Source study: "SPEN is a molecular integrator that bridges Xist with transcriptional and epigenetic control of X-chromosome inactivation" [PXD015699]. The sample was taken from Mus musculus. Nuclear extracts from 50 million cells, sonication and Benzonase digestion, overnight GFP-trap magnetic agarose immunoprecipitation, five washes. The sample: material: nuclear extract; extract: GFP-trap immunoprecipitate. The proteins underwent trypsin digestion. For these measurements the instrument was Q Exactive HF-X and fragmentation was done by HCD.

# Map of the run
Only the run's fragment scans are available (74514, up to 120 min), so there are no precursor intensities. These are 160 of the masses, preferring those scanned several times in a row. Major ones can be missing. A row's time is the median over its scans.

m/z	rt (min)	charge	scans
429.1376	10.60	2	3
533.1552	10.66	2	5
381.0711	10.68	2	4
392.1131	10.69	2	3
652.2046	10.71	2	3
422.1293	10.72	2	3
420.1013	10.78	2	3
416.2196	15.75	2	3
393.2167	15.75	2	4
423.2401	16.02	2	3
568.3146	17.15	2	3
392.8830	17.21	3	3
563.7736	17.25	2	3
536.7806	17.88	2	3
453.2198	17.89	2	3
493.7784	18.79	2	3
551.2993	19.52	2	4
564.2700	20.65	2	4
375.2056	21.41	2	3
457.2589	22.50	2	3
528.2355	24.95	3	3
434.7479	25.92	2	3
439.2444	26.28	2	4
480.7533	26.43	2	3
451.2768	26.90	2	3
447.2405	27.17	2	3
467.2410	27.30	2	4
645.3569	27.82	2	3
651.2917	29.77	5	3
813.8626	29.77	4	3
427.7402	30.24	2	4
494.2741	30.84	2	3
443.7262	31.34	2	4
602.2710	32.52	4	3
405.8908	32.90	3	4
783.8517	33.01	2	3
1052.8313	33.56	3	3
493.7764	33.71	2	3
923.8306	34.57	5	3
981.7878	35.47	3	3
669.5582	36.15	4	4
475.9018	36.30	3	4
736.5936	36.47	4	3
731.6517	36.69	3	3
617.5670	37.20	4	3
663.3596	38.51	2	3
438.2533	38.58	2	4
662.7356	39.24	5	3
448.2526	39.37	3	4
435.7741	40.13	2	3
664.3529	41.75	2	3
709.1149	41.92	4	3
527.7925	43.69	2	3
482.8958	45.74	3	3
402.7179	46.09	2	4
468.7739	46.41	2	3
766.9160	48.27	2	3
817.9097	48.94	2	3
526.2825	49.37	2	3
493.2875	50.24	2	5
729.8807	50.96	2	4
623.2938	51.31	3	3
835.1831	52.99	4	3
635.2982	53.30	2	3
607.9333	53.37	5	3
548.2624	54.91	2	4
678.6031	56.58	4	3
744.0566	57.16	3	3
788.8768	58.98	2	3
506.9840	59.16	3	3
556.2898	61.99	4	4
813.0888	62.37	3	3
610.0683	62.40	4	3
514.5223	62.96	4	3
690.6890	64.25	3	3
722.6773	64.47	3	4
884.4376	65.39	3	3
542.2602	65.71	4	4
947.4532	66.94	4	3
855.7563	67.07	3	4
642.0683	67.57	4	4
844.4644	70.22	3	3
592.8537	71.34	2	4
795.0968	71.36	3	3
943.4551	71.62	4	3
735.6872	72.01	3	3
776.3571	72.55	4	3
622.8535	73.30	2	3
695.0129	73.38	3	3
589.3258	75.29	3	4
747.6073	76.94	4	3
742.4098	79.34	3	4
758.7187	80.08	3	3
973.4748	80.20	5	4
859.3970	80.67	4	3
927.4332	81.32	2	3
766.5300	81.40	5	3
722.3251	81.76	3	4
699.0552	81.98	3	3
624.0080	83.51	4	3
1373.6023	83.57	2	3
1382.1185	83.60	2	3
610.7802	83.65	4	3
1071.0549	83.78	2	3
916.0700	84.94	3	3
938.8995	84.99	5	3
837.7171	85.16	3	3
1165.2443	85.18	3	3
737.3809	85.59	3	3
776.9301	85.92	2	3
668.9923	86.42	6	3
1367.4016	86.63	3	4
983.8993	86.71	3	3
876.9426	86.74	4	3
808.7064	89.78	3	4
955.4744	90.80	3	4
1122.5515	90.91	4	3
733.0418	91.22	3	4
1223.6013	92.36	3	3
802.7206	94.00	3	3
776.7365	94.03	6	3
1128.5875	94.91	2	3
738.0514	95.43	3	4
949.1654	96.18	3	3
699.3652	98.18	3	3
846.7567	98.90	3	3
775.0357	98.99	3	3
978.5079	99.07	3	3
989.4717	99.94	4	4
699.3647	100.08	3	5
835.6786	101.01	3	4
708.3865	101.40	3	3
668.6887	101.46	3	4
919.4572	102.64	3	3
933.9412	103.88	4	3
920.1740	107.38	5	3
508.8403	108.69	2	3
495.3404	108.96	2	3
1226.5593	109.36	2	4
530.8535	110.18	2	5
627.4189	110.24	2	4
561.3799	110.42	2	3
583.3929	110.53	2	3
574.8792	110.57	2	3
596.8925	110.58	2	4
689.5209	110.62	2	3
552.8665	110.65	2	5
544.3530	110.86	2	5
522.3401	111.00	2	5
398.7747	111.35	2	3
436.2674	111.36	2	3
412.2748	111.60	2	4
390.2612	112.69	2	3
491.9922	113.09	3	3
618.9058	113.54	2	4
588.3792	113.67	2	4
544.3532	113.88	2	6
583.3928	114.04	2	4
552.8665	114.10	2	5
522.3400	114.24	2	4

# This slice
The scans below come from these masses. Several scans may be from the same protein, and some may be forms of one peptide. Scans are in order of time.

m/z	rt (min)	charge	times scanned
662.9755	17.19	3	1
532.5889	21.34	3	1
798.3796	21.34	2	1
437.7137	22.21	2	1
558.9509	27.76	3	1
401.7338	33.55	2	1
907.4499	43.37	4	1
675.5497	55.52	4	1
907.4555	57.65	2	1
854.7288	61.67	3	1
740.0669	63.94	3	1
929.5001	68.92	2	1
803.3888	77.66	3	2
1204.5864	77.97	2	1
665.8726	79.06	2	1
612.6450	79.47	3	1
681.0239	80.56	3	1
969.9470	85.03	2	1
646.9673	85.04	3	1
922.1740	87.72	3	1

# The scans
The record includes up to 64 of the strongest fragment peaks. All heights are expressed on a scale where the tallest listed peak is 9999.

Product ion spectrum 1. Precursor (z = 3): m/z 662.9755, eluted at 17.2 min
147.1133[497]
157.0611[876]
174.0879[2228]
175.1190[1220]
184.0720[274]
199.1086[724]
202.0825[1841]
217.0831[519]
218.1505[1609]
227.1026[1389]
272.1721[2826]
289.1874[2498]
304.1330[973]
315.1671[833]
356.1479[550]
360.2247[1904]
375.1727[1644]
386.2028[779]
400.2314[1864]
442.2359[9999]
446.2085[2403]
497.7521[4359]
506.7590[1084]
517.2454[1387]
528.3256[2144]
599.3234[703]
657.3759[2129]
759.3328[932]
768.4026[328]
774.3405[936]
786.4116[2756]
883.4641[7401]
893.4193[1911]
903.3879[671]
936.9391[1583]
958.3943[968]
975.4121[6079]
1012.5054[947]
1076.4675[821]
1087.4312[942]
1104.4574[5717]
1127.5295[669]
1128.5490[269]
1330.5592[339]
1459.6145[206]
Leading candidate: NSGSREQTDEPEEKQPR [99%]
Source protein: Zinc finger CCCH domain-containing protein 8 (Zc3h8, Q9JJ48)
Identified fragments:
147.1133[497] <none>
157.0611[876] <none>
174.0879[2228] <a2>
175.1190[1220] <y1>
184.0720[274] <b2-H2O>
199.1086[724] <int. EP-CO>
202.0825[1841] <b2>
217.0831[519] <int. TD>
218.1505[1609] <none>
227.1026[1389] <int. EP>
272.1721[2826] <y2>
289.1874[2498] <none>
304.1330[973] <none>
315.1671[833] <none>
356.1479[550] <int. EPE>
360.2247[1904] <none>
375.1727[1644] <none>
386.2028[779] <int. EKQ>
400.2314[1864] <y3>
442.2359[9999] <y7^2>
446.2085[2403] <none>
497.7521[4359] <y8-H2O^2>
506.7590[1084] <y8^2>
517.2454[1387] <none>
528.3256[2144] <y4>
599.3234[703] <none>
657.3759[2129] <none>
759.3328[932] <b7>
768.4026[328] <y6-H2O>
774.3405[936] <none>
786.4116[2756] <y6>
883.4641[7401] <y7>
893.4193[1911] <y15^2>
903.3879[671] <none>
936.9391[1583] <y16^2>
958.3943[968] <b9-NH3>
975.4121[6079] <b9>
1012.5054[947] <y8>
1076.4675[821] <a10>
1087.4312[942] <b10-NH3>
1104.4574[5717] <b10>
1127.5295[669] <y9>
1128.5490[269] <none>
1330.5592[339] <b12>
1459.6145[206] <none>

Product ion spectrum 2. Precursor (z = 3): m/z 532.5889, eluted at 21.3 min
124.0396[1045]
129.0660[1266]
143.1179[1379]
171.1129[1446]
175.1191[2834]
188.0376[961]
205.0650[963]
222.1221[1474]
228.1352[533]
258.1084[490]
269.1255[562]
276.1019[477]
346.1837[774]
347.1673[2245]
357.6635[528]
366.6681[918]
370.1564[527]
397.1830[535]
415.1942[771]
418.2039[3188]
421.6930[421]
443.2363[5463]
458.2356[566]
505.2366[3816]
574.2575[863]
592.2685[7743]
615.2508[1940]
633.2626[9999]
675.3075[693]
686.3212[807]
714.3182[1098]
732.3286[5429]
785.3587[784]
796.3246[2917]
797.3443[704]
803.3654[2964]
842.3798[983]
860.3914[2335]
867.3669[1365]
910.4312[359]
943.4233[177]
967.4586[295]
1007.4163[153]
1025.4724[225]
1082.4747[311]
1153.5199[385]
Leading candidate: AGEVRPNGEGADPGGGR [90%]
Source protein: Zinc finger protein 219 (Znf219, Q6IQX8)
Identified fragments:
124.0396[1045] <none>
129.0660[1266] <b2>
143.1179[1379] <none>
171.1129[1446] <none>
175.1191[2834] <y1>
188.0376[961] <none>
205.0650[963] <none>
222.1221[1474] <y5^2>
228.1352[533] <none>
258.1084[490] <b3>
269.1255[562] <none>
276.1019[477] <none>
346.1837[774] <y4>
347.1673[2245] <none>
357.6635[528] <none>
366.6681[918] <none>
370.1564[527] <none>
397.1830[535] <none>
415.1942[771] <none>
418.2039[3188] <none>
421.6930[421] <none>
443.2363[5463] <y5>
458.2356[566] <none>
505.2366[3816] <none>
574.2575[863] <none>
592.2685[7743] <none>
615.2508[1940] <none>
633.2626[9999] <none>
675.3075[693] <none>
686.3212[807] <y8>
714.3182[1098] <none>
732.3286[5429] <none>
785.3587[784] <none>
796.3246[2917] <none>
797.3443[704] <none>
803.3654[2964] <none>
842.3798[983] <none>
860.3914[2335] <none>
867.3669[1365] <none>
910.4312[359] <b9>
943.4233[177] <none>
967.4586[295] <b10>
1007.4163[153] <none>
1025.4724[225] <none>
1082.4747[311] <none>
1153.5199[385] <b12>

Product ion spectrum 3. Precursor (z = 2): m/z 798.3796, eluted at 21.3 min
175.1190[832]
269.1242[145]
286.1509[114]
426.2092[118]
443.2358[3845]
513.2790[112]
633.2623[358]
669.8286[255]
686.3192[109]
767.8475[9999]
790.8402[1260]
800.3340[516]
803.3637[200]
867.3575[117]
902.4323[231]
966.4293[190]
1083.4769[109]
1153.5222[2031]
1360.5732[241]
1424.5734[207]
Same neutral mass as scan 2, in a different charge state and at about the same time. Recurring here: scan 2's b12, y1, y5 and y8.
Leading candidate: AGEVRPNGEGADPGGGR [90%]
Source protein: Zinc finger protein 219 (Znf219, Q6IQX8)
Identified fragments:
175.1190[832] <y1>
269.1242[145] <int. PNG>
286.1509[114] <none>
426.2092[118] <y5-NH3>
443.2358[3845] <y5>
513.2790[112] <b5>
633.2623[358] <none>
669.8286[255] <y14^2>
686.3192[109] <y8>
767.8475[9999] <none>
790.8402[1260] <none>
800.3340[516] <none>
803.3637[200] <none>
867.3575[117] <none>
902.4323[231] <none>
966.4293[190] <none>
1083.4769[109] <y12>
1153.5222[2031] <b12>
1360.5732[241] <none>
1424.5734[207] <none>

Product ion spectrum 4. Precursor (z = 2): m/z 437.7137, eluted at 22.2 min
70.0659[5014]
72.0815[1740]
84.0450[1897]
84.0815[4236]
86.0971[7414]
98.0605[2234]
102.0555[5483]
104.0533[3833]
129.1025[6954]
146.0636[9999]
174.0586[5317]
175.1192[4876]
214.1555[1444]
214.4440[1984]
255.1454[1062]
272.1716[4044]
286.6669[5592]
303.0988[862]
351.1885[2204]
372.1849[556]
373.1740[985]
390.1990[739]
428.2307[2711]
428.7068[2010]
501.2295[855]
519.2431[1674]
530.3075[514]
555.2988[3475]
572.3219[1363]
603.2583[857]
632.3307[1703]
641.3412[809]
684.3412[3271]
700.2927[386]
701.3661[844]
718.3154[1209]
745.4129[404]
Leading candidate: [Acetyl]-MEGSRPR [98%]
Source protein: Zinc finger protein 219 (Znf219, Q6IQX8)
Identified fragments:
70.0659[5014] <Imm-P>
72.0815[1740] <none>
84.0450[1897] <Imm-E-H2O>
84.0815[4236] <none>
86.0971[7414] <none>
98.0605[2234] <none>
102.0555[5483] <Imm-E>
104.0533[3833] <Imm-M>
129.1025[6954] <none>
146.0636[9999] <a1>
174.0586[5317] <b1>
175.1192[4876] <y1>
214.1555[1444] <none>
214.4440[1984] <none>
255.1454[1062] <y2-NH3>
272.1716[4044] <y2>
286.6669[5592] <y5^2>
303.0988[862] <b2>
351.1885[2204] <y6^2>
372.1849[556] <none>
373.1740[985] <none>
390.1990[739] <none>
428.2307[2711] <none>
428.7068[2010] <precursor-H2O^2>
501.2295[855] <none>
519.2431[1674] <none>
530.3075[514] <none>
555.2988[3475] <y5-NH3>
572.3219[1363] <y5>
603.2583[857] <b5>
632.3307[1703] <none>
641.3412[809] <none>
684.3412[3271] <y6-NH3>
700.2927[386] <none>
701.3661[844] <y6>
718.3154[1209] <none>
745.4129[404] <none>

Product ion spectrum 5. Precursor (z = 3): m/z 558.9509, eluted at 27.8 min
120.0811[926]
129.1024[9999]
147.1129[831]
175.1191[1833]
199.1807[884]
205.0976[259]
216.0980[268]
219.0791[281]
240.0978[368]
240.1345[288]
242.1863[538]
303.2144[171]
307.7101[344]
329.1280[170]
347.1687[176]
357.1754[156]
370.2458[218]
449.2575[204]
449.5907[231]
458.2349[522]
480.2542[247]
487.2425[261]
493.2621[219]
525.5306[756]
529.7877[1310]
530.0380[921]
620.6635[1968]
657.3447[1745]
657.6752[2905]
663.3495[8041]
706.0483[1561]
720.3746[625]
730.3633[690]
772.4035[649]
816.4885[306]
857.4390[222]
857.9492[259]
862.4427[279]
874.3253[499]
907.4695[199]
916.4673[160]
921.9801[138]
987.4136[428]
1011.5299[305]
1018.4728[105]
Leading candidate: MSQGFINQHTVERK [90%]
Source protein: Zinc finger CCCH domain-containing protein 8 (Zc3h8, Q9JJ48)
Identified fragments:
120.0811[926] <Imm-F>
129.1024[9999] <y1-H2O>
147.1129[831] <y1>
175.1191[1833] <none>
199.1807[884] <none>
205.0976[259] <none>
216.0980[268] <none>
219.0791[281] <b2>
240.0978[368] <none>
240.1345[288] <none>
242.1863[538] <none>
303.2144[171] <y2>
307.7101[344] <none>
329.1280[170] <b3-H2O>
347.1687[176] <none>
357.1754[156] <none>
370.2458[218] <none>
449.2575[204] <none>
449.5907[231] <none>
458.2349[522] <none>
480.2542[247] <none>
487.2425[261] <none>
493.2621[219] <none>
525.5306[756] <none>
529.7877[1310] <none>
530.0380[921] <none>
620.6635[1968] <none>
657.3447[1745] <none>
657.6752[2905] <none>
663.3495[8041] <none>
706.0483[1561] <none>
720.3746[625] <y12-NH3^2>
730.3633[690] <none>
772.4035[649] <y13^2>
816.4885[306] <none>
857.4390[222] <none>
857.9492[259] <none>
862.4427[279] <none>
874.3253[499] <none>
907.4695[199] <none>
916.4673[160] <none>
921.9801[138] <none>
987.4136[428] <none>
1011.5299[305] <y8>
1018.4728[105] <none>

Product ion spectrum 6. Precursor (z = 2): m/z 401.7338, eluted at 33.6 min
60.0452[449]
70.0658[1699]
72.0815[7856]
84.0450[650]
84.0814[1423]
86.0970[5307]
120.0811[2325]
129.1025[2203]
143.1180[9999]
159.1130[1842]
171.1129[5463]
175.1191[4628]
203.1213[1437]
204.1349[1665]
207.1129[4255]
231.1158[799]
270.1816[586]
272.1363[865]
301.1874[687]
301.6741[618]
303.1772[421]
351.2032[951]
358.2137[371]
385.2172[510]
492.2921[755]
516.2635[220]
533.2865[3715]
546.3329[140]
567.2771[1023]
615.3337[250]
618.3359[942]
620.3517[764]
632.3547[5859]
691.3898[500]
Leading candidate: AVVMLNR [75%]; or none of these [25%]
Source protein: Tyrosine-protein phosphatase non-receptor type 2 (Ptpn2, Q06180), if the peptide is right
Identified fragments:
60.0452[449] <none>
70.0658[1699] <none>
72.0815[7856] <Imm-V>
84.0450[650] <none>
84.0814[1423] <none>
86.0970[5307] <Imm-L/I>
120.0811[2325] <none>
129.1025[2203] <none>
143.1180[9999] <a2>
159.1130[1842] <none>
171.1129[5463] <b2>
175.1191[4628] <y1>
203.1213[1437] <int. VM-CO>
204.1349[1665] <none>
207.1129[4255] <none>
231.1158[799] <int. VM>
270.1816[586] <b3>
272.1363[865] <y2-NH3>
301.1874[687] <none>
301.6741[618] <none>
303.1772[421] <none>
351.2032[951] <none>
358.2137[371] <none>
385.2172[510] <y3-NH3>
492.2921[755] <none>
516.2635[220] <y4-NH3>
533.2865[3715] <y4>
546.3329[140] <none>
567.2771[1023] <none>
615.3337[250] <y5-NH3>
618.3359[942] <none>
620.3517[764] <none>
632.3547[5859] <y5>
691.3898[500] <none>

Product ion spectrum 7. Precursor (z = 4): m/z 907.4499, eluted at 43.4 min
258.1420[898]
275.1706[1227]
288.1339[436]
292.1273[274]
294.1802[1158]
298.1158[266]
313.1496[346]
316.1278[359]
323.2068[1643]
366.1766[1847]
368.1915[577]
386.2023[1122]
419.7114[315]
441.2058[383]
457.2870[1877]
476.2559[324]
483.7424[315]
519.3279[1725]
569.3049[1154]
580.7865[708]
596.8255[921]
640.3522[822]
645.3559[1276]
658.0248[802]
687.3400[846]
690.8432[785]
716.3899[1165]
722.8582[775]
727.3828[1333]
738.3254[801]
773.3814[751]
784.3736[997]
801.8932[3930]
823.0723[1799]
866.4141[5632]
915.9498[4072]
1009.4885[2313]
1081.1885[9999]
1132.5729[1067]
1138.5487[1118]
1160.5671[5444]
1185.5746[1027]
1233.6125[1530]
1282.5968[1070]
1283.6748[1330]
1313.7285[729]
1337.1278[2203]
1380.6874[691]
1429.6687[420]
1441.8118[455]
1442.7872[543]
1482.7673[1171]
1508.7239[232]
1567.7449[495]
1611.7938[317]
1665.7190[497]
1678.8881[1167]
Leading candidate: GSLQPQSGAKPTQASATWVEGTASTRPPSSSTGPGSR [90%]
Source protein: Zinc finger protein 219 (Znf219, Q6IQX8)
Identified fragments:
258.1420[898] <b3>
275.1706[1227] <none>
288.1339[436] <int. TW>
292.1273[274] <none>
294.1802[1158] <none>
298.1158[266] <none>
313.1496[346] <int. PQS>
316.1278[359] <none>
323.2068[1643] <none>
366.1766[1847] <none>
368.1915[577] <b4-H2O>
386.2023[1122] <b4>
419.7114[315] <none>
441.2058[383] <int. QPQS>
457.2870[1877] <none>
476.2559[324] <none>
483.7424[315] <none>
519.3279[1725] <none>
569.3049[1154] <int. PQSGAK>
580.7865[708] <none>
596.8255[921] <none>
640.3522[822] <none>
645.3559[1276] <none>
658.0248[802] <none>
687.3400[846] <y14^2>
690.8432[785] <none>
716.3899[1165] <none>
722.8582[775] <y15^2>
727.3828[1333] <none>
738.3254[801] <none>
773.3814[751] <y16^2>
784.3736[997] <none>
801.8932[3930] <y17^2>
823.0723[1799] <none>
866.4141[5632] <y18^2>
915.9498[4072] <y19^2>
1009.4885[2313] <none>
1081.1885[9999] <y33^3>
1132.5729[1067] <none>
1138.5487[1118] <y23^2>
1160.5671[5444] <none>
1185.5746[1027] <none>
1233.6125[1530] <none>
1282.5968[1070] <none>
1283.6748[1330] <none>
1313.7285[729] <none>
1337.1278[2203] <y27^2>
1380.6874[691] <none>
1429.6687[420] <none>
1441.8118[455] <none>
1442.7872[543] <none>
1482.7673[1171] <none>
1508.7239[232] <y31^2>
1567.7449[495] <none>
1611.7938[317] <none>
1665.7190[497] <none>
1678.8881[1167] <none>

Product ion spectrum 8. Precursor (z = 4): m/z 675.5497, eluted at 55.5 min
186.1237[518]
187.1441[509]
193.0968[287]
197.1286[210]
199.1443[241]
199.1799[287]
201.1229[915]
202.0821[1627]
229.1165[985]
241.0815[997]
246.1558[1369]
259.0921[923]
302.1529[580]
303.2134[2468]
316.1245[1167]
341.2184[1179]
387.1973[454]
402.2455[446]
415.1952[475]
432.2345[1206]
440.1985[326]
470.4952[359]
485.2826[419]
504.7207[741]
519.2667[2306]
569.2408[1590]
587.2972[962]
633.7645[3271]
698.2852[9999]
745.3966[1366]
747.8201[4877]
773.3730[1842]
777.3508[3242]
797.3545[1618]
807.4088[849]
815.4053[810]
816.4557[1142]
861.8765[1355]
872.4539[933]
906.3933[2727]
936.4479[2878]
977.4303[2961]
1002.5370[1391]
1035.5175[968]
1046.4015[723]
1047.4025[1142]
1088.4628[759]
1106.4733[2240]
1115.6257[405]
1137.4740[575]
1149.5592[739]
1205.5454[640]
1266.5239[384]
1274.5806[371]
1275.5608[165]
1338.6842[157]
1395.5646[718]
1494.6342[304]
Leading candidate: HRTEEPEEEEEVVEAEEESWAR [99%]
Source protein: Zinc finger protein 219 (Znf219, Q6IQX8)
Identified fragments:
186.1237[518] <none>
187.1441[509] <none>
193.0968[287] <none>
197.1286[210] <none>
199.1443[241] <int. VV>
199.1799[287] <none>
201.1229[915] <int. EV-CO>
202.0821[1627] <none>
229.1165[985] <int. EV>
241.0815[997] <int. EE-H2O>
246.1558[1369] <y2>
259.0921[923] <int. EE>
302.1529[580] <none>
303.2134[2468] <none>
316.1245[1167] <none>
341.2184[1179] <none>
387.1973[454] <int. RTE>
402.2455[446] <none>
415.1952[475] <none>
432.2345[1206] <y3>
440.1985[326] <b7^2>
470.4952[359] <none>
485.2826[419] <none>
504.7207[741] <b8^2>
519.2667[2306] <y4>
569.2408[1590] <b9^2>
587.2972[962] <none>
633.7645[3271] <b10^2>
698.2852[9999] <b11^2>
745.3966[1366] <none>
747.8201[4877] <b12^2>
773.3730[1842] <none>
777.3508[3242] <y6>
797.3545[1618] <b13^2>
807.4088[849] <none>
815.4053[810] <none>
816.4557[1142] <none>
861.8765[1355] <b14^2>
872.4539[933] <none>
906.3933[2727] <y7>
936.4479[2878] <none>
977.4303[2961] <y8>
1002.5370[1391] <none>
1035.5175[968] <none>
1046.4015[723] <none>
1047.4025[1142] <none>
1088.4628[759] <y18^2>
1106.4733[2240] <y9>
1115.6257[405] <none>
1137.4740[575] <b9>
1149.5592[739] <none>
1205.5454[640] <y10>
1266.5239[384] <b10>
1274.5806[371] <none>
1275.5608[165] <none>
1338.6842[157] <none>
1395.5646[718] <b11>
1494.6342[304] <b12>
Likely interfering peptide: SNNVEM[Oxidation]DWVLK/2 at m/z 675.82, with b2 202.08 | b3 316.12 | b4 415.20 | y6 807.41 | y7 936.45 | y8 1035.52 | y9 1149.56

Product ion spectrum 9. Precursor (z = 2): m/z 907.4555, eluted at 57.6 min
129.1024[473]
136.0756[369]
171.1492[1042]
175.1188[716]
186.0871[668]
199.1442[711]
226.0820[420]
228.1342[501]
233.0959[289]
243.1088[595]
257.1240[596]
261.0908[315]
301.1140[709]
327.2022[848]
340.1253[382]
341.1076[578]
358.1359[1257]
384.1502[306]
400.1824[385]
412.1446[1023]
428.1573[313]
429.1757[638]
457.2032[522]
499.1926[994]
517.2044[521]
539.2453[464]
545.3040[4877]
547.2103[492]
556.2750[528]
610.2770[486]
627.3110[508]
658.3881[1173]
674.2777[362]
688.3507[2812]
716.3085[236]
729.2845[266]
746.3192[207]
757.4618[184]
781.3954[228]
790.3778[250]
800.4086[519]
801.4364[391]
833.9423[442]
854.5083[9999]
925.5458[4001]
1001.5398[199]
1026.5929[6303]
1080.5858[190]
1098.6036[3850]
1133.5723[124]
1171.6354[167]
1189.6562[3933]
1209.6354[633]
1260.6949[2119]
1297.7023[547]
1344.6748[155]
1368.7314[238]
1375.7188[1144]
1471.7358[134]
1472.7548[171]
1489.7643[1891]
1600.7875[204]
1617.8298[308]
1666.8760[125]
Leading candidate: EMANAAQPSLLPEESVK [90%]
Source protein: Zinc finger CCCH domain-containing protein 8 (Zc3h8, Q9JJ48)
Identified fragments:
129.1024[473] <y1-H2O>
136.0756[369] <none>
171.1492[1042] <none>
175.1188[716] <none>
186.0871[668] <none>
199.1442[711] <none>
226.0820[420] <none>
228.1342[501] <none>
233.0959[289] <a2>
243.1088[595] <none>
257.1240[596] <none>
261.0908[315] <b2>
301.1140[709] <none>
327.2022[848] <none>
340.1253[382] <none>
341.1076[578] <none>
358.1359[1257] <none>
384.1502[306] <none>
400.1824[385] <none>
412.1446[1023] <none>
428.1573[313] <b4-H2O>
429.1757[638] <none>
457.2032[522] <none>
499.1926[994] <b5-H2O>
517.2044[521] <b5>
539.2453[464] <none>
545.3040[4877] <none>
547.2103[492] <none>
556.2750[528] <none>
610.2770[486] <none>
627.3110[508] <none>
658.3881[1173] <none>
674.2777[362] <none>
688.3507[2812] <y6>
716.3085[236] <b7>
729.2845[266] <none>
746.3192[207] <none>
757.4618[184] <none>
781.3954[228] <none>
790.3778[250] <none>
800.4086[519] <none>
801.4364[391] <y7>
833.9423[442] <none>
854.5083[9999] <none>
925.5458[4001] <none>
1001.5398[199] <y9>
1026.5929[6303] <none>
1080.5858[190] <y10-H2O>
1098.6036[3850] <y10>
1133.5723[124] <none>
1171.6354[167] <none>
1189.6562[3933] <none>
1209.6354[633] <y11-NH3>
1260.6949[2119] <none>
1297.7023[547] <y12>
1344.6748[155] <none>
1368.7314[238] <y13>
1375.7188[1144] <none>
1471.7358[134] <none>
1472.7548[171] <none>
1489.7643[1891] <none>
1600.7875[204] <none>
1617.8298[308] <none>
1666.8760[125] <none>

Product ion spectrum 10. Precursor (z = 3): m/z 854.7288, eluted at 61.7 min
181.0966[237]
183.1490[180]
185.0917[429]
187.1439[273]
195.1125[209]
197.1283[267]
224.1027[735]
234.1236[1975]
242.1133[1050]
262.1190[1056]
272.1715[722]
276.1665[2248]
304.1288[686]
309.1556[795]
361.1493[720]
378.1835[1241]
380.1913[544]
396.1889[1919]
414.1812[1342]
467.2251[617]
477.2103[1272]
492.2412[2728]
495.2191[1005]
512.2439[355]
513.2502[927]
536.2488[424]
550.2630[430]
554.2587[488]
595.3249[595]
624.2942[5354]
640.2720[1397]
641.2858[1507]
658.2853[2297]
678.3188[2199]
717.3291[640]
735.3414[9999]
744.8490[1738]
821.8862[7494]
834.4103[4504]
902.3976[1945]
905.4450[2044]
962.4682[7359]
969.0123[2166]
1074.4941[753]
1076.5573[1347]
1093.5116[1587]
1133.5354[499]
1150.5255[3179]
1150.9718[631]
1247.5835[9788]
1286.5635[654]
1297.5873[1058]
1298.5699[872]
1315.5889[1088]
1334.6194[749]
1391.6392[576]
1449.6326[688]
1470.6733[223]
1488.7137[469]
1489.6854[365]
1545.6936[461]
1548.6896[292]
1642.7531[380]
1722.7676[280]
Leading candidate: YSNGPGVSGTPGPGSPGMGAVGWSETR [99%]
Source protein: Zinc finger protein 219 (Znf219, Q6IQX8)
Identified fragments:
181.0966[237] <none>
183.1490[180] <none>
185.0917[429] <int. SP>
187.1439[273] <none>
195.1125[209] <none>
197.1283[267] <none>
224.1027[735] <int. PGS-H2O>
234.1236[1975] <none>
242.1133[1050] <int. PGS>
262.1190[1056] <none>
272.1715[722] <none>
276.1665[2248] <y2>
304.1288[686] <none>
309.1556[795] <int. PGPG>
361.1493[720] <none>
378.1835[1241] <none>
380.1913[544] <none>
396.1889[1919] <int. PGPGS>
414.1812[1342] <int. PGMGA>
467.2251[617] <none>
477.2103[1272] <none>
492.2412[2728] <y4>
495.2191[1005] <none>
512.2439[355] <none>
513.2502[927] <int. PGMGAV>
536.2488[424] <none>
550.2630[430] <none>
554.2587[488] <none>
595.3249[595] <none>
624.2942[5354] <y12^2>
640.2720[1397] <none>
641.2858[1507] <none>
658.2853[2297] <b7-NH3>
678.3188[2199] <y5>
717.3291[640] <y6-H2O>
735.3414[9999] <y6>
744.8490[1738] <y15^2>
821.8862[7494] <y17^2>
834.4103[4504] <y7>
902.3976[1945] <b10-H2O>
905.4450[2044] <y8>
962.4682[7359] <y9>
969.0123[2166] <none>
1074.4941[753] <b12>
1076.5573[1347] <none>
1093.5116[1587] <y10>
1133.5354[499] <none>
1150.5255[3179] <y11>
1150.9718[631] <none>
1247.5835[9788] <y12>
1286.5635[654] <none>
1297.5873[1058] <b15-H2O>
1298.5699[872] <b15-NH3>
1315.5889[1088] <b15>
1334.6194[749] <y13>
1391.6392[576] <y14>
1449.6326[688] <none>
1470.6733[223] <y15-H2O>
1488.7137[469] <none>
1489.6854[365] <none>
1545.6936[461] <y16>
1548.6896[292] <none>
1642.7531[380] <y17>
1722.7676[280] <none>
Likely interfering peptide: NFTMDTESSVYNFEGEDYREK/3 at m/z 854.36, with b2 262.12 | y10 1286.56 | y11 1449.63 | y12 1548.69 | y14 1722.77

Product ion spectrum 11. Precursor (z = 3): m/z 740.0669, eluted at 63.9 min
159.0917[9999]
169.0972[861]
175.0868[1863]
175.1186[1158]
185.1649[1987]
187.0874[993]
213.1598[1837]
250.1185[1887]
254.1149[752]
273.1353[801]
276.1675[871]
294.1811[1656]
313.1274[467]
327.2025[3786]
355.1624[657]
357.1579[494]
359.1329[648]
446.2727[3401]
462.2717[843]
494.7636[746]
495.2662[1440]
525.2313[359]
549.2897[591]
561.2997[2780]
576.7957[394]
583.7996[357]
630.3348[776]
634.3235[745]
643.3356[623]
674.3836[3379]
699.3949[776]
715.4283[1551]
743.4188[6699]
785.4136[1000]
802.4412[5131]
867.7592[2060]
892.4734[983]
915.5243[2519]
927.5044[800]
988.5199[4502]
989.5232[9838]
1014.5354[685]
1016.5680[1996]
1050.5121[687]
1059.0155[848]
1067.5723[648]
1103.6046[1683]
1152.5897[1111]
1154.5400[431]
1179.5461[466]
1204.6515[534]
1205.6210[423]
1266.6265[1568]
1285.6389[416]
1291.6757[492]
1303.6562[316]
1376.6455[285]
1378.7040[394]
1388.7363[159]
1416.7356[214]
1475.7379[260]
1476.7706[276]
Leading candidate: FGRAPTLPSSTSTLQLDGLTR [99%]
Source protein: Mediator of RNA polymerase II transcription subunit 16 (Med16, Q6PGF3)
Identified fragments:
159.0917[9999] <none>
169.0972[861] <none>
175.0868[1863] <none>
175.1186[1158] <y1>
185.1649[1987] <none>
187.0874[993] <b2-H2O>
213.1598[1837] <none>
250.1185[1887] <none>
254.1149[752] <none>
273.1353[801] <none>
276.1675[871] <y2>
294.1811[1656] <none>
313.1274[467] <none>
327.2025[3786] <none>
355.1624[657] <none>
357.1579[494] <none>
359.1329[648] <none>
446.2727[3401] <y4>
462.2717[843] <none>
494.7636[746] <none>
495.2662[1440] <none>
525.2313[359] <none>
549.2897[591] <b11-H2O^2>
561.2997[2780] <y5>
576.7957[394] <none>
583.7996[357] <none>
630.3348[776] <b6>
634.3235[745] <none>
643.3356[623] <b13-H2O^2>
674.3836[3379] <y6>
699.3949[776] <none>
715.4283[1551] <a7>
743.4188[6699] <b7>
785.4136[1000] <y7-NH3>
802.4412[5131] <y7>
867.7592[2060] <none>
892.4734[983] <none>
915.5243[2519] <y8>
927.5044[800] <b9>
988.5199[4502] <none>
989.5232[9838] <none>
1014.5354[685] <b10>
1016.5680[1996] <y9>
1050.5121[687] <none>
1059.0155[848] <none>
1067.5723[648] <none>
1103.6046[1683] <y10>
1152.5897[1111] <none>
1154.5400[431] <none>
1179.5461[466] <none>
1204.6515[534] <y11>
1205.6210[423] <none>
1266.6265[1568] <none>
1285.6389[416] <b13-H2O>
1291.6757[492] <y12>
1303.6562[316] <b13>
1376.6455[285] <none>
1378.7040[394] <y13>
1388.7363[159] <none>
1416.7356[214] <b14>
1475.7379[260] <none>
1476.7706[276] <none>

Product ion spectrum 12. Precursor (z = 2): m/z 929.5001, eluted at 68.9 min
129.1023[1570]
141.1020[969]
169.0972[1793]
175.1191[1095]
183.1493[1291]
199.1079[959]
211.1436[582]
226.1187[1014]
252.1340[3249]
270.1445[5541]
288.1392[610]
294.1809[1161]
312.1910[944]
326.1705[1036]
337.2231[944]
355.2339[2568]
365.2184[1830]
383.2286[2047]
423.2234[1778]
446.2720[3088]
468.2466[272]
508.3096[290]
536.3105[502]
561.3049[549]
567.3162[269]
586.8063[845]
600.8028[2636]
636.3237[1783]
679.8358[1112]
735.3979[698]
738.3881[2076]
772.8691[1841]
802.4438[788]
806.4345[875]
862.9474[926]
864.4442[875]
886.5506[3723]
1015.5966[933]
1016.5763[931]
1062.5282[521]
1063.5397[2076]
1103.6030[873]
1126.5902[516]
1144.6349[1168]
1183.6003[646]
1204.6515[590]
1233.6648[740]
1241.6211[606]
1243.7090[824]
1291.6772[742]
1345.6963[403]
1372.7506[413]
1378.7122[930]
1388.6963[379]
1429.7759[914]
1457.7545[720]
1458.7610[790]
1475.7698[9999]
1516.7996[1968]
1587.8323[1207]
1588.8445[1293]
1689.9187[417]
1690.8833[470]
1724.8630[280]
Against scan 11, this peptide measures about 360.19 Da lighter. Recurring here: that scan's y4, y5, y7, y9, y10, y11, y12 and y13. Moved by the same mass: scan 11's b6 to 270.14 (b3 here), b7 to 383.23 (b4 here), b9 to 567.32 (b6 here).
Leading candidate: APTLPSSTSTLQLDGLTR [99%]
Source protein: Mediator of RNA polymerase II transcription subunit 16 (Med16, Q6PGF3)
Identified fragments:
129.1023[1570] <none>
141.1020[969] <a2>
169.0972[1793] <b2>
175.1191[1095] <y1>
183.1493[1291] <int. LP-CO>
199.1079[959] <int. PT>
211.1436[582] <int. LP>
226.1187[1014] <none>
252.1340[3249] <b3-H2O>
270.1445[5541] <b3>
288.1392[610] <none>
294.1809[1161] <int. PTL-H2O>
312.1910[944] <int. PTL>
326.1705[1036] <none>
337.2231[944] <none>
355.2339[2568] <a4>
365.2184[1830] <b4-H2O>
383.2286[2047] <b4>
423.2234[1778] <none>
446.2720[3088] <y4>
468.2466[272] <none>
508.3096[290] <none>
536.3105[502] <none>
561.3049[549] <y5>
567.3162[269] <b6>
586.8063[845] <none>
600.8028[2636] <none>
636.3237[1783] <none>
679.8358[1112] <none>
735.3979[698] <none>
738.3881[2076] <y14^2>
772.8691[1841] <none>
802.4438[788] <y7>
806.4345[875] <none>
862.9474[926] <none>
864.4442[875] <none>
886.5506[3723] <none>
1015.5966[933] <none>
1016.5763[931] <y9>
1062.5282[521] <none>
1063.5397[2076] <none>
1103.6030[873] <y10>
1126.5902[516] <none>
1144.6349[1168] <none>
1183.6003[646] <none>
1204.6515[590] <y11>
1233.6648[740] <none>
1241.6211[606] <none>
1243.7090[824] <none>
1291.6772[742] <y12>
1345.6963[403] <none>
1372.7506[413] <none>
1378.7122[930] <y13>
1388.6963[379] <none>
1429.7759[914] <none>
1457.7545[720] <y14-H2O>
1458.7610[790] <y14-H2O iso1>
1475.7698[9999] <y14>
1516.7996[1968] <none>
1587.8323[1207] <none>
1588.8445[1293] <y15>
1689.9187[417] <y16>
1690.8833[470] <none>
1724.8630[280] <none>

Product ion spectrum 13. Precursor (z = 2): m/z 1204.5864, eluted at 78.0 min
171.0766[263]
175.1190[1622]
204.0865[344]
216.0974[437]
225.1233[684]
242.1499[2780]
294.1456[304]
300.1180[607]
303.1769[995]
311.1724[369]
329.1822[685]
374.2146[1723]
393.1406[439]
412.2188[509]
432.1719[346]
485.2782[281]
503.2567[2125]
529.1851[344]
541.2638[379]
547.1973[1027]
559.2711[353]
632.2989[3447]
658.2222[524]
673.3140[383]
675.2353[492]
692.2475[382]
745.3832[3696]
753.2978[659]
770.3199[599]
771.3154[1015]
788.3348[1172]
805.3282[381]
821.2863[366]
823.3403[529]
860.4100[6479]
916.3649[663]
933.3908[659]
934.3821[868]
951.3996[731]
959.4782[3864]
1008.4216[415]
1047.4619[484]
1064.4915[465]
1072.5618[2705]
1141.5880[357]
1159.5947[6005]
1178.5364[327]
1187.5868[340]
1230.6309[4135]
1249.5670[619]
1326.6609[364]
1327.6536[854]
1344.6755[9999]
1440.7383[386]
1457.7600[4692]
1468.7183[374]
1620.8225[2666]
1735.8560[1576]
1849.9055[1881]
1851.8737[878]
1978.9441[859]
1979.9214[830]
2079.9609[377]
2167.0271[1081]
Leading candidate: LQSTENDYINASLVDIEEAQR [99%]
Source protein: Tyrosine-protein phosphatase non-receptor type 2 (Ptpn2, Q06180)
Identified fragments:
171.0766[263] <none>
175.1190[1622] <y1>
204.0865[344] <none>
216.0974[437] <int. QS>
225.1233[684] <b2-NH3>
242.1499[2780] <b2>
294.1456[304] <none>
300.1180[607] <none>
303.1769[995] <y2>
311.1724[369] <b3-H2O>
329.1822[685] <b3>
374.2146[1723] <y3>
393.1406[439] <int. NDY>
412.2188[509] <b4-H2O>
432.1719[346] <int. STEN>
485.2782[281] <none>
503.2567[2125] <y4>
529.1851[344] <none>
541.2638[379] <b5-H2O>
547.1973[1027] <none>
559.2711[353] <b5>
632.2989[3447] <y5>
658.2222[524] <none>
673.3140[383] <b6>
675.2353[492] <none>
692.2475[382] <none>
745.3832[3696] <y6>
753.2978[659] <none>
770.3199[599] <none>
771.3154[1015] <b7-NH3>
788.3348[1172] <b7>
805.3282[381] <none>
821.2863[366] <none>
823.3403[529] <none>
860.4100[6479] <y7>
916.3649[663] <none>
933.3908[659] <b8-H2O>
934.3821[868] <b8-NH3>
951.3996[731] <b8>
959.4782[3864] <y8>
1008.4216[415] <none>
1047.4619[484] <b9-NH3>
1064.4915[465] <b9>
1072.5618[2705] <y9>
1141.5880[357] <y10-H2O>
1159.5947[6005] <y10>
1178.5364[327] <b10>
1187.5868[340] <none>
1230.6309[4135] <y11>
1249.5670[619] <b11>
1326.6609[364] <y12-H2O>
1327.6536[854] <y12-NH3>
1344.6755[9999] <y12>
1440.7383[386] <y13-NH3>
1457.7600[4692] <y13>
1468.7183[374] <none>
1620.8225[2666] <y14>
1735.8560[1576] <y15>
1849.9055[1881] <y16>
1851.8737[878] <none>
1978.9441[859] <y17>
1979.9214[830] <none>
2079.9609[377] <none>
2167.0271[1081] <y19>

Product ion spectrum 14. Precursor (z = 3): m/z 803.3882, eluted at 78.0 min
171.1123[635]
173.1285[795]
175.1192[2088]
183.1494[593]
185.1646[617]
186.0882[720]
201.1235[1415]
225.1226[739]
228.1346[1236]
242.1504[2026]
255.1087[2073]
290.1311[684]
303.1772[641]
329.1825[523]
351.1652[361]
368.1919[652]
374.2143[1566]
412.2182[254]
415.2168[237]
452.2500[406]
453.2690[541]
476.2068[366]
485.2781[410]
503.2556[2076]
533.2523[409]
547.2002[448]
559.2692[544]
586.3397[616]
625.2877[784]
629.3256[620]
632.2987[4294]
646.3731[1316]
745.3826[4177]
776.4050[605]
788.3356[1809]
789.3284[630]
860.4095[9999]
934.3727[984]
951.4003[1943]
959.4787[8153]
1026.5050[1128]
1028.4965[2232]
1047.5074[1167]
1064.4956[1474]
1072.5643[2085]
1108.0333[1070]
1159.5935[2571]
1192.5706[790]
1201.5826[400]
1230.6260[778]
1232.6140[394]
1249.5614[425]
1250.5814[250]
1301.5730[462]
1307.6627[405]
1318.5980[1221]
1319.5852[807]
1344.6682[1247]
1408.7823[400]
Same neutral mass as scan 13, in a different charge state and at about the same time. The peaks in common include scan 13's y5, y6, y7, y8, y9, y10, y11 and y12.
Leading candidate: LQSTENDYINASLVDIEEAQR [99%]
Source protein: Tyrosine-protein phosphatase non-receptor type 2 (Ptpn2, Q06180)
Identified fragments:
171.1123[635] <none>
173.1285[795] <int. SL-CO>
175.1192[2088] <y1>
183.1494[593] <none>
185.1646[617] <none>
186.0882[720] <int. NA>
201.1235[1415] <int. SL>
225.1226[739] <b2-NH3>
228.1346[1236] <int. IN>
242.1504[2026] <b2>
255.1087[2073] <none>
290.1311[684] <none>
303.1772[641] <y2>
329.1825[523] <b3>
351.1652[361] <none>
368.1919[652] <none>
374.2143[1566] <y3>
412.2182[254] <b4-H2O>
415.2168[237] <int. SLVD>
452.2500[406] <none>
453.2690[541] <none>
476.2068[366] <none>
485.2781[410] <none>
503.2556[2076] <y4>
533.2523[409] <none>
547.2002[448] <none>
559.2692[544] <b5>
586.3397[616] <none>
625.2877[784] <none>
629.3256[620] <none>
632.2987[4294] <y5>
646.3731[1316] <none>
745.3826[4177] <y6>
776.4050[605] <none>
788.3356[1809] <b7>
789.3284[630] <none>
860.4095[9999] <y7>
934.3727[984] <b8-NH3>
951.4003[1943] <b8>
959.4787[8153] <y8>
1026.5050[1128] <none>
1028.4965[2232] <none>
1047.5074[1167] <none>
1064.4956[1474] <b9>
1072.5643[2085] <y9>
1108.0333[1070] <none>
1159.5935[2571] <y10>
1192.5706[790] <none>
1201.5826[400] <none>
1230.6260[778] <y11>
1232.6140[394] <none>
1249.5614[425] <b11>
1250.5814[250] <none>
1301.5730[462] <none>
1307.6627[405] <none>
1318.5980[1221] <b12-H2O>
1319.5852[807] <b12-NH3>
1344.6682[1247] <y12>
1408.7823[400] <none>

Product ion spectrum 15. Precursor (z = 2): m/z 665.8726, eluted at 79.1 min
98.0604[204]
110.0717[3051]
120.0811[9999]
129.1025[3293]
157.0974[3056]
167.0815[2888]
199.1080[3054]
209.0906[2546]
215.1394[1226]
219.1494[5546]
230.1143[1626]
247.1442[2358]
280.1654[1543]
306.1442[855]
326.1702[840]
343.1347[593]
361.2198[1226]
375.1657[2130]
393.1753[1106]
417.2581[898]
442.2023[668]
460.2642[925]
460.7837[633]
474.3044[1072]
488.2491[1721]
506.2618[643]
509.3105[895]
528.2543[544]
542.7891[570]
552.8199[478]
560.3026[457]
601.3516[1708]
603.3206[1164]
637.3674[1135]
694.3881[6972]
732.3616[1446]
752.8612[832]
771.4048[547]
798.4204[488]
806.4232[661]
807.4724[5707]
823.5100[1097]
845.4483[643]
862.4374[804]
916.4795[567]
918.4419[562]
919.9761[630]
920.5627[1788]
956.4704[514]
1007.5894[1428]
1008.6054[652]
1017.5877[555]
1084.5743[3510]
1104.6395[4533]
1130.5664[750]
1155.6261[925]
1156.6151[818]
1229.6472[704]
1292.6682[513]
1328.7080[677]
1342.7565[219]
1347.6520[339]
Leading candidate: EPPSLLGYLSVR [99%]
Source protein: Zinc finger protein 219 (Znf219, Q6IQX8)
Identified fragments:
98.0604[204] <none>
110.0717[3051] <none>
120.0811[9999] <none>
129.1025[3293] <none>
157.0974[3056] <none>
167.0815[2888] <none>
199.1080[3054] <a2>
209.0906[2546] <b2-H2O>
215.1394[1226] <none>
219.1494[5546] <none>
230.1143[1626] <none>
247.1442[2358] <none>
280.1654[1543] <none>
306.1442[855] <b3-H2O>
326.1702[840] <none>
343.1347[593] <none>
361.2198[1226] <y3>
375.1657[2130] <none>
393.1753[1106] <b4-H2O>
417.2581[898] <none>
442.2023[668] <none>
460.2642[925] <none>
460.7837[633] <y8^2>
474.3044[1072] <y4>
488.2491[1721] <none>
506.2618[643] <b5-H2O>
509.3105[895] <none>
528.2543[544] <none>
542.7891[570] <none>
552.8199[478] <y10^2>
560.3026[457] <none>
601.3516[1708] <y11^2>
603.3206[1164] <none>
637.3674[1135] <b6>
694.3881[6972] <b7>
732.3616[1446] <none>
752.8612[832] <none>
771.4048[547] <none>
798.4204[488] <none>
806.4232[661] <none>
807.4724[5707] <y7>
823.5100[1097] <none>
845.4483[643] <none>
862.4374[804] <none>
916.4795[567] <none>
918.4419[562] <none>
919.9761[630] <none>
920.5627[1788] <y8>
956.4704[514] <none>
1007.5894[1428] <y9>
1008.6054[652] <none>
1017.5877[555] <none>
1084.5743[3510] <none>
1104.6395[4533] <y10>
1130.5664[750] <none>
1155.6261[925] <none>
1156.6151[818] <b11>
1229.6472[704] <none>
1292.6682[513] <none>
1328.7080[677] <none>
1342.7565[219] <none>
1347.6520[339] <none>
Likely interfering peptide: VFTTQELVQAFTHAPAALEADRGGK/4 at m/z 665.10, with b2 247.14 | y4 417.26 | y6 603.32 | y7 732.36 | y8 845.45 | y9 916.48 | y11 1084.57 | y13 1292.67

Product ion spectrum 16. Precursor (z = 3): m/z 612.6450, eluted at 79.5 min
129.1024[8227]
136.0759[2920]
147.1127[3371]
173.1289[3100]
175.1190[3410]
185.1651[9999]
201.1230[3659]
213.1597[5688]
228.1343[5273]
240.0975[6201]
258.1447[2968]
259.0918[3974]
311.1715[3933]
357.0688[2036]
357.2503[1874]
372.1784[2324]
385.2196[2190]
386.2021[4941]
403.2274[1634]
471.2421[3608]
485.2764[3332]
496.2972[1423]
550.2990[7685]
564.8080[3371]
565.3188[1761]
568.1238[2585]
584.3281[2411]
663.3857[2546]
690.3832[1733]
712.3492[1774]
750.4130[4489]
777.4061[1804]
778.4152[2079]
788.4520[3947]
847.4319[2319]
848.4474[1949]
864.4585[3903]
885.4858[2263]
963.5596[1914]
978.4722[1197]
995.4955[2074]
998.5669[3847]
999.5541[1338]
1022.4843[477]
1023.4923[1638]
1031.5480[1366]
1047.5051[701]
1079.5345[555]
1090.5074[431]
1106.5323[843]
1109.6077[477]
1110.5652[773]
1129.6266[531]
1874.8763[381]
Leading candidate: LVEEIEQMNSLFQQK [99%]
Source protein: Apoptosis-stimulating of p53 protein 2 (Tp53bp2, Q8CG79)
Identified fragments:
129.1024[8227] <y1-H2O>
136.0759[2920] <none>
147.1127[3371] <y1>
173.1289[3100] <none>
175.1190[3410] <none>
185.1651[9999] <a2>
201.1230[3659] <none>
213.1597[5688] <b2>
228.1343[5273] <none>
240.0975[6201] <none>
258.1447[2968] <y2-NH3>
259.0918[3974] <none>
311.1715[3933] <none>
357.0688[2036] <none>
357.2503[1874] <none>
372.1784[2324] <int. EEI>
385.2196[2190] <y3-H2O>
386.2021[4941] <y3-NH3>
403.2274[1634] <y3>
471.2421[3608] <b4>
485.2764[3332] <none>
496.2972[1423] <none>
550.2990[7685] <y4>
564.8080[3371] <none>
565.3188[1761] <none>
568.1238[2585] <none>
584.3281[2411] <b5>
663.3857[2546] <y5>
690.3832[1733] <none>
712.3492[1774] <none>
750.4130[4489] <y6>
777.4061[1804] <none>
778.4152[2079] <none>
788.4520[3947] <none>
847.4319[2319] <y7-NH3>
848.4474[1949] <none>
864.4585[3903] <y7>
885.4858[2263] <none>
963.5596[1914] <none>
978.4722[1197] <y8-NH3>
995.4955[2074] <y8>
998.5669[3847] <none>
999.5541[1338] <none>
1022.4843[477] <none>
1023.4923[1638] <none>
1031.5480[1366] <none>
1047.5051[701] <none>
1079.5345[555] <none>
1090.5074[431] <none>
1106.5323[843] <y9-NH3>
1109.6077[477] <none>
1110.5652[773] <none>
1129.6266[531] <none>
1874.8763[381] <none>

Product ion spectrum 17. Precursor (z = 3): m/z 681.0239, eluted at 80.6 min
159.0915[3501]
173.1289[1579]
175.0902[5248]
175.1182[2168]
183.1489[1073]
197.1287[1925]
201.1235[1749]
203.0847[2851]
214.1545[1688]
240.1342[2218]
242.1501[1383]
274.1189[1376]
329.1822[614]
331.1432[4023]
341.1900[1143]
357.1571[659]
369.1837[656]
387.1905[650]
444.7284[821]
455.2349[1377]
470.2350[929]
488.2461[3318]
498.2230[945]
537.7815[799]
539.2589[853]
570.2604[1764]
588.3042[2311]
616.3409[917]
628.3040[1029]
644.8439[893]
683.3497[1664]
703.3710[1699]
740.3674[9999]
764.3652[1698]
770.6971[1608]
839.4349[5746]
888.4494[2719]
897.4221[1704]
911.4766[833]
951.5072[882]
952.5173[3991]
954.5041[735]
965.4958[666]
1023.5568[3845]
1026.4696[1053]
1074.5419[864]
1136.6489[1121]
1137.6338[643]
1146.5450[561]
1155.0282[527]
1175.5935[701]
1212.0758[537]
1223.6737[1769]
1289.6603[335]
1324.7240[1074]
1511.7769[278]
Leading candidate: AMQLSWTSLALVGIDNHGK [99%]
Source protein: Mediator of RNA polymerase II transcription subunit 16 (Med16, Q6PGF3)
Identified fragments:
159.0915[3501] <Imm-W>
173.1289[1579] <int. LS-CO>
175.0902[5248] <a2>
175.1182[2168] <none>
183.1489[1073] <none>
197.1287[1925] <none>
201.1235[1749] <int. LS>
203.0847[2851] <b2>
214.1545[1688] <int. QL-CO>
240.1342[2218] <none>
242.1501[1383] <int. QL>
274.1189[1376] <int. SW>
329.1822[614] <int. QLS>
331.1432[4023] <b3>
341.1900[1143] <y3>
357.1571[659] <none>
369.1837[656] <none>
387.1905[650] <none>
444.7284[821] <none>
455.2349[1377] <y4>
470.2350[929] <none>
488.2461[3318] <int. LSWT>
498.2230[945] <none>
537.7815[799] <none>
539.2589[853] <none>
570.2604[1764] <y5>
588.3042[2311] <none>
616.3409[917] <none>
628.3040[1029] <none>
644.8439[893] <none>
683.3497[1664] <y6>
703.3710[1699] <none>
740.3674[9999] <y7>
764.3652[1698] <none>
770.6971[1608] <none>
839.4349[5746] <y8>
888.4494[2719] <none>
897.4221[1704] <none>
911.4766[833] <y17-NH3^2>
951.5072[882] <none>
952.5173[3991] <y9>
954.5041[735] <none>
965.4958[666] <none>
1023.5568[3845] <y10>
1026.4696[1053] <none>
1074.5419[864] <none>
1136.6489[1121] <y11>
1137.6338[643] <none>
1146.5450[561] <none>
1155.0282[527] <none>
1175.5935[701] <none>
1212.0758[537] <none>
1223.6737[1769] <y12>
1289.6603[335] <none>
1324.7240[1074] <y13>
1511.7769[278] <none>

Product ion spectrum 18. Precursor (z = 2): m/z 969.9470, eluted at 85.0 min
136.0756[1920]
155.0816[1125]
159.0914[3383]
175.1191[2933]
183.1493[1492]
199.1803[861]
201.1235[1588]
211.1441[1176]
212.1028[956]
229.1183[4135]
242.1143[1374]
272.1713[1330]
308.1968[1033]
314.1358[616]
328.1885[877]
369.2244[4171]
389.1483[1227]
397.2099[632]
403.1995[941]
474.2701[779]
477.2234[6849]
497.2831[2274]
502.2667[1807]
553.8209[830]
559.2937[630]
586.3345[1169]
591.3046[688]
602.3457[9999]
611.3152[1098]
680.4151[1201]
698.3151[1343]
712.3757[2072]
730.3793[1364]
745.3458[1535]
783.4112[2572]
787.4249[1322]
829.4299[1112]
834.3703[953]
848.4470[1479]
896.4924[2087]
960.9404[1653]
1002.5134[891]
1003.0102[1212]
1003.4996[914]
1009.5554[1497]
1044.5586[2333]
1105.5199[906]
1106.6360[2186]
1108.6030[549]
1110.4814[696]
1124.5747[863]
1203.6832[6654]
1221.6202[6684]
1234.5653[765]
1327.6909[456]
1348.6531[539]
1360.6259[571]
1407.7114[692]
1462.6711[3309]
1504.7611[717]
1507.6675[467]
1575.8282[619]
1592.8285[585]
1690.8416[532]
Leading candidate: [Acetyl]-SATIEREFEELDAQCR [90%]
Source protein: Tyrosine-protein phosphatase non-receptor type 2 (Ptpn2, Q06180)
Identified fragments:
136.0756[1920] <none>
155.0816[1125] <none>
159.0914[3383] <none>
175.1191[2933] <y1>
183.1493[1492] <none>
199.1803[861] <none>
201.1235[1588] <none>
211.1441[1176] <none>
212.1028[956] <none>
229.1183[4135] <none>
242.1143[1374] <none>
272.1713[1330] <none>
308.1968[1033] <none>
314.1358[616] <none>
328.1885[877] <none>
369.2244[4171] <none>
389.1483[1227] <none>
397.2099[632] <b4-H2O>
403.1995[941] <none>
474.2701[779] <none>
477.2234[6849] <y4>
497.2831[2274] <none>
502.2667[1807] <none>
553.8209[830] <none>
559.2937[630] <none>
586.3345[1169] <none>
591.3046[688] <none>
602.3457[9999] <none>
611.3152[1098] <none>
680.4151[1201] <none>
698.3151[1343] <y11^2>
712.3757[2072] <none>
730.3793[1364] <none>
745.3458[1535] <none>
783.4112[2572] <none>
787.4249[1322] <none>
829.4299[1112] <none>
834.3703[953] <y7>
848.4470[1479] <none>
896.4924[2087] <none>
960.9404[1653] <precursor-H2O^2>
1002.5134[891] <none>
1003.0102[1212] <none>
1003.4996[914] <none>
1009.5554[1497] <none>
1044.5586[2333] <none>
1105.5199[906] <b9>
1106.6360[2186] <none>
1108.6030[549] <none>
1110.4814[696] <y9>
1124.5747[863] <none>
1203.6832[6654] <none>
1221.6202[6684] <none>
1234.5653[765] <b10>
1327.6909[456] <none>
1348.6531[539] <none>
1360.6259[571] <none>
1407.7114[692] <none>
1462.6711[3309] <b12>
1504.7611[717] <none>
1507.6675[467] <y12-NH3>
1575.8282[619] <none>
1592.8285[585] <none>
1690.8416[532] <none>

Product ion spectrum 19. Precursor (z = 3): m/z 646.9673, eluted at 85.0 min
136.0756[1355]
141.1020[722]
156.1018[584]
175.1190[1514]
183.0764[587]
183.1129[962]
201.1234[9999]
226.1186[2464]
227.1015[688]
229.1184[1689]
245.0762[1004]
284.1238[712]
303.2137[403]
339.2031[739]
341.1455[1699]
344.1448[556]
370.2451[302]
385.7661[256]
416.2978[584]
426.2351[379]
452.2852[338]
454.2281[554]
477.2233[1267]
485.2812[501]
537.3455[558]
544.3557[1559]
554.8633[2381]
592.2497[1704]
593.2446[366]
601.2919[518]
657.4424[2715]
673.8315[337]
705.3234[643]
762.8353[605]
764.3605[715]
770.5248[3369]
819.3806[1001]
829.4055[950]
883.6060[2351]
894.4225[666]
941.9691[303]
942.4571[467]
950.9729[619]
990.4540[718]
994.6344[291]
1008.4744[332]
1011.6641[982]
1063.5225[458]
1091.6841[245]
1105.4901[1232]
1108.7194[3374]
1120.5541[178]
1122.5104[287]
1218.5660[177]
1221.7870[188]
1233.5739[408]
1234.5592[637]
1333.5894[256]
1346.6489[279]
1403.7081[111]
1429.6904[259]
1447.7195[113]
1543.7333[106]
Same neutral mass as scan 18, at another charge and at about the same time. Shared peaks include that scan's b10, y1 and y4.
Leading candidate: [Acetyl]-SATIEREFEELDAQCR [90%]
Source protein: Tyrosine-protein phosphatase non-receptor type 2 (Ptpn2, Q06180)
Identified fragments:
136.0756[1355] <none>
141.1020[722] <none>
156.1018[584] <none>
175.1190[1514] <y1>
183.0764[587] <b2-H2O>
183.1129[962] <none>
201.1234[9999] <none>
226.1186[2464] <none>
227.1015[688] <none>
229.1184[1689] <none>
245.0762[1004] <none>
284.1238[712] <b3-H2O>
303.2137[403] <none>
339.2031[739] <none>
341.1455[1699] <none>
344.1448[556] <none>
370.2451[302] <none>
385.7661[256] <none>
416.2978[584] <none>
426.2351[379] <none>
452.2852[338] <none>
454.2281[554] <none>
477.2233[1267] <y4>
485.2812[501] <none>
537.3455[558] <none>
544.3557[1559] <none>
554.8633[2381] <none>
592.2497[1704] <y5>
593.2446[366] <none>
601.2919[518] <none>
657.4424[2715] <none>
673.8315[337] <none>
705.3234[643] <none>
762.8353[605] <y12^2>
764.3605[715] <none>
770.5248[3369] <none>
819.3806[1001] <y13^2>
829.4055[950] <b7>
883.6060[2351] <none>
894.4225[666] <none>
941.9691[303] <none>
942.4571[467] <none>
950.9729[619] <none>
990.4540[718] <none>
994.6344[291] <none>
1008.4744[332] <none>
1011.6641[982] <none>
1063.5225[458] <none>
1091.6841[245] <none>
1105.4901[1232] <none>
1108.7194[3374] <none>
1120.5541[178] <none>
1122.5104[287] <none>
1218.5660[177] <none>
1221.7870[188] <none>
1233.5739[408] <none>
1234.5592[637] <b10>
1333.5894[256] <none>
1346.6489[279] <none>
1403.7081[111] <none>
1429.6904[259] <none>
1447.7195[113] <none>
1543.7333[106] <none>

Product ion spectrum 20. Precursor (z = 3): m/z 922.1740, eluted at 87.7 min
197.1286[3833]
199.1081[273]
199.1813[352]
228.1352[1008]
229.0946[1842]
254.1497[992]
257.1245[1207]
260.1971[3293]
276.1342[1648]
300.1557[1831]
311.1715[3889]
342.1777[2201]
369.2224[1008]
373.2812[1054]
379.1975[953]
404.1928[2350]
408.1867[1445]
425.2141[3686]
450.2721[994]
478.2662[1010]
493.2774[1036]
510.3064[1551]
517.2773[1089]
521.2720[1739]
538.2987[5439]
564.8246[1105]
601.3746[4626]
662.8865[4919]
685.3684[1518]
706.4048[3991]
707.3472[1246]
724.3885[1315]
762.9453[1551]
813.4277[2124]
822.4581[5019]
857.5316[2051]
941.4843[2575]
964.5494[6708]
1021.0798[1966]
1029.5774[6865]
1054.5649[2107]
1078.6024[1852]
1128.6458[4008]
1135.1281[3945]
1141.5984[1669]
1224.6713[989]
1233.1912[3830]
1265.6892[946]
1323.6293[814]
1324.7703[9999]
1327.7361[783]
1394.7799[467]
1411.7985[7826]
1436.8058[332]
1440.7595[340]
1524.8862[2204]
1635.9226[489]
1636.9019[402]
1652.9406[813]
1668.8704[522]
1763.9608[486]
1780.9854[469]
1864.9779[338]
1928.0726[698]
Leading candidate: EGLPVNNIFQQISPVVGDKQPMILK [99%]
Source protein: Mediator of RNA polymerase II transcription subunit 16 (Med16, Q6PGF3)
Identified fragments:
197.1286[3833] <int. PV>
199.1081[273] <none>
199.1813[352] <none>
228.1352[1008] <int. NI>
229.0946[1842] <int. NN>
254.1497[992] <none>
257.1245[1207] <int. QQ>
260.1971[3293] <y2>
276.1342[1648] <int. FQ>
300.1557[1831] <b3>
311.1715[3889] <int. PVN>
342.1777[2201] <int. NNI>
369.2224[1008] <none>
373.2812[1054] <y3>
379.1975[953] <b4-H2O>
404.1928[2350] <int. FQQ>
408.1867[1445] <none>
425.2141[3686] <int. PVNN>
450.2721[994] <none>
478.2662[1010] <b5-H2O>
493.2774[1036] <none>
510.3064[1551] <none>
517.2773[1089] <int. IFQQ>
521.2720[1739] <none>
538.2987[5439] <int. PVNNI>
564.8246[1105] <y10^2>
601.3746[4626] <y5>
662.8865[4919] <y12^2>
685.3684[1518] <int. PVNNIF>
706.4048[3991] <y13^2>
707.3472[1246] <none>
724.3885[1315] <none>
762.9453[1551] <y14^2>
813.4277[2124] <none>
822.4581[5019] <y22^3>
857.5316[2051] <y7>
941.4843[2575] <none>
964.5494[6708] <none>
1021.0798[1966] <y18^2>
1029.5774[6865] <y9>
1054.5649[2107] <none>
1078.6024[1852] <none>
1128.6458[4008] <y10>
1135.1281[3945] <y20^2>
1141.5984[1669] <none>
1224.6713[989] <y22-NH3^2>
1233.1912[3830] <y22^2>
1265.6892[946] <none>
1323.6293[814] <none>
1324.7703[9999] <y12>
1327.7361[783] <none>
1394.7799[467] <y13-NH3>
1411.7985[7826] <y13>
1436.8058[332] <none>
1440.7595[340] <b13>
1524.8862[2204] <y14>
1635.9226[489] <y15-NH3>
1636.9019[402] <none>
1652.9406[813] <y15>
1668.8704[522] <none>
1763.9608[486] <y16-NH3>
1780.9854[469] <y16>
1864.9779[338] <none>
1928.0726[698] <y17>

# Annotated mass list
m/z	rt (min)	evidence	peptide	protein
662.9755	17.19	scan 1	NSGSREQTDEPEEKQPR	Zc3h8
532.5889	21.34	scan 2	AGEVRPNGEGADPGGGR	Znf219
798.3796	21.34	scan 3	AGEVRPNGEGADPGGGR	Znf219
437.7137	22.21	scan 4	[Acetyl]-MEGSRPR	Znf219
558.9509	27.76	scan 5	MSQGFINQHTVERK	Zc3h8
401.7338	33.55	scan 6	AVVMLNR (uncertain)	Ptpn2, if the peptide is right
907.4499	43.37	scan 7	GSLQPQSGAKPTQASATWVEGTASTRPPSSSTGPGSR	Znf219
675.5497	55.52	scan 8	HRTEEPEEEEEVVEAEEESWAR	Znf219
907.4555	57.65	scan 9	EMANAAQPSLLPEESVK	Zc3h8
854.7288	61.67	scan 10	YSNGPGVSGTPGPGSPGMGAVGWSETR	Znf219
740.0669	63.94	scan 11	FGRAPTLPSSTSTLQLDGLTR	Med16
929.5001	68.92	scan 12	APTLPSSTSTLQLDGLTR	Med16
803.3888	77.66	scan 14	LQSTENDYINASLVDIEEAQR	Ptpn2
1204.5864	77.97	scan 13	LQSTENDYINASLVDIEEAQR	Ptpn2
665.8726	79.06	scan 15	EPPSLLGYLSVR	Znf219
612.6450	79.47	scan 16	LVEEIEQMNSLFQQK	Tp53bp2
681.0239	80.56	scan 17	AMQLSWTSLALVGIDNHGK	Med16
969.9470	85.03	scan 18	[Acetyl]-SATIEREFEELDAQCR	Ptpn2
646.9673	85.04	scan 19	[Acetyl]-SATIEREFEELDAQCR	Ptpn2
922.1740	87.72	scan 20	EGLPVNNIFQQISPVVGDKQPMILK	Med16

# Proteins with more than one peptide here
- Scans 1, 5 and 9: 3 peptides of Zinc finger CCCH domain-containing protein 8 (Zc3h8, Q9JJ48). These scans cover residues 110-126, 174-190 and 193-206 of its 305 residues.
- Scans 2, 3, 4, 7, 8, 10 and 15: 6 peptides of Zinc finger protein 219 (Znf219, Q6IQX8). These scans cover residues 1-7, 29-55, 377-405, 424-445 and 574-610 of its 726 residues.
- Scans 11, 12, 17 and 20: 4 peptides of Mediator of RNA polymerase II transcription subunit 16 (Med16, Q6PGF3). These scans cover residues 302-326, 420-438 and 739-759 of its 828 residues.
- Scans 13, 14, 18 and 19: 2 peptides of Tyrosine-protein phosphatase non-receptor type 2 (Ptpn2, Q06180). These scans cover residues 2-17 and 61-81 of its 406 residues. Scan 6 may belong here too.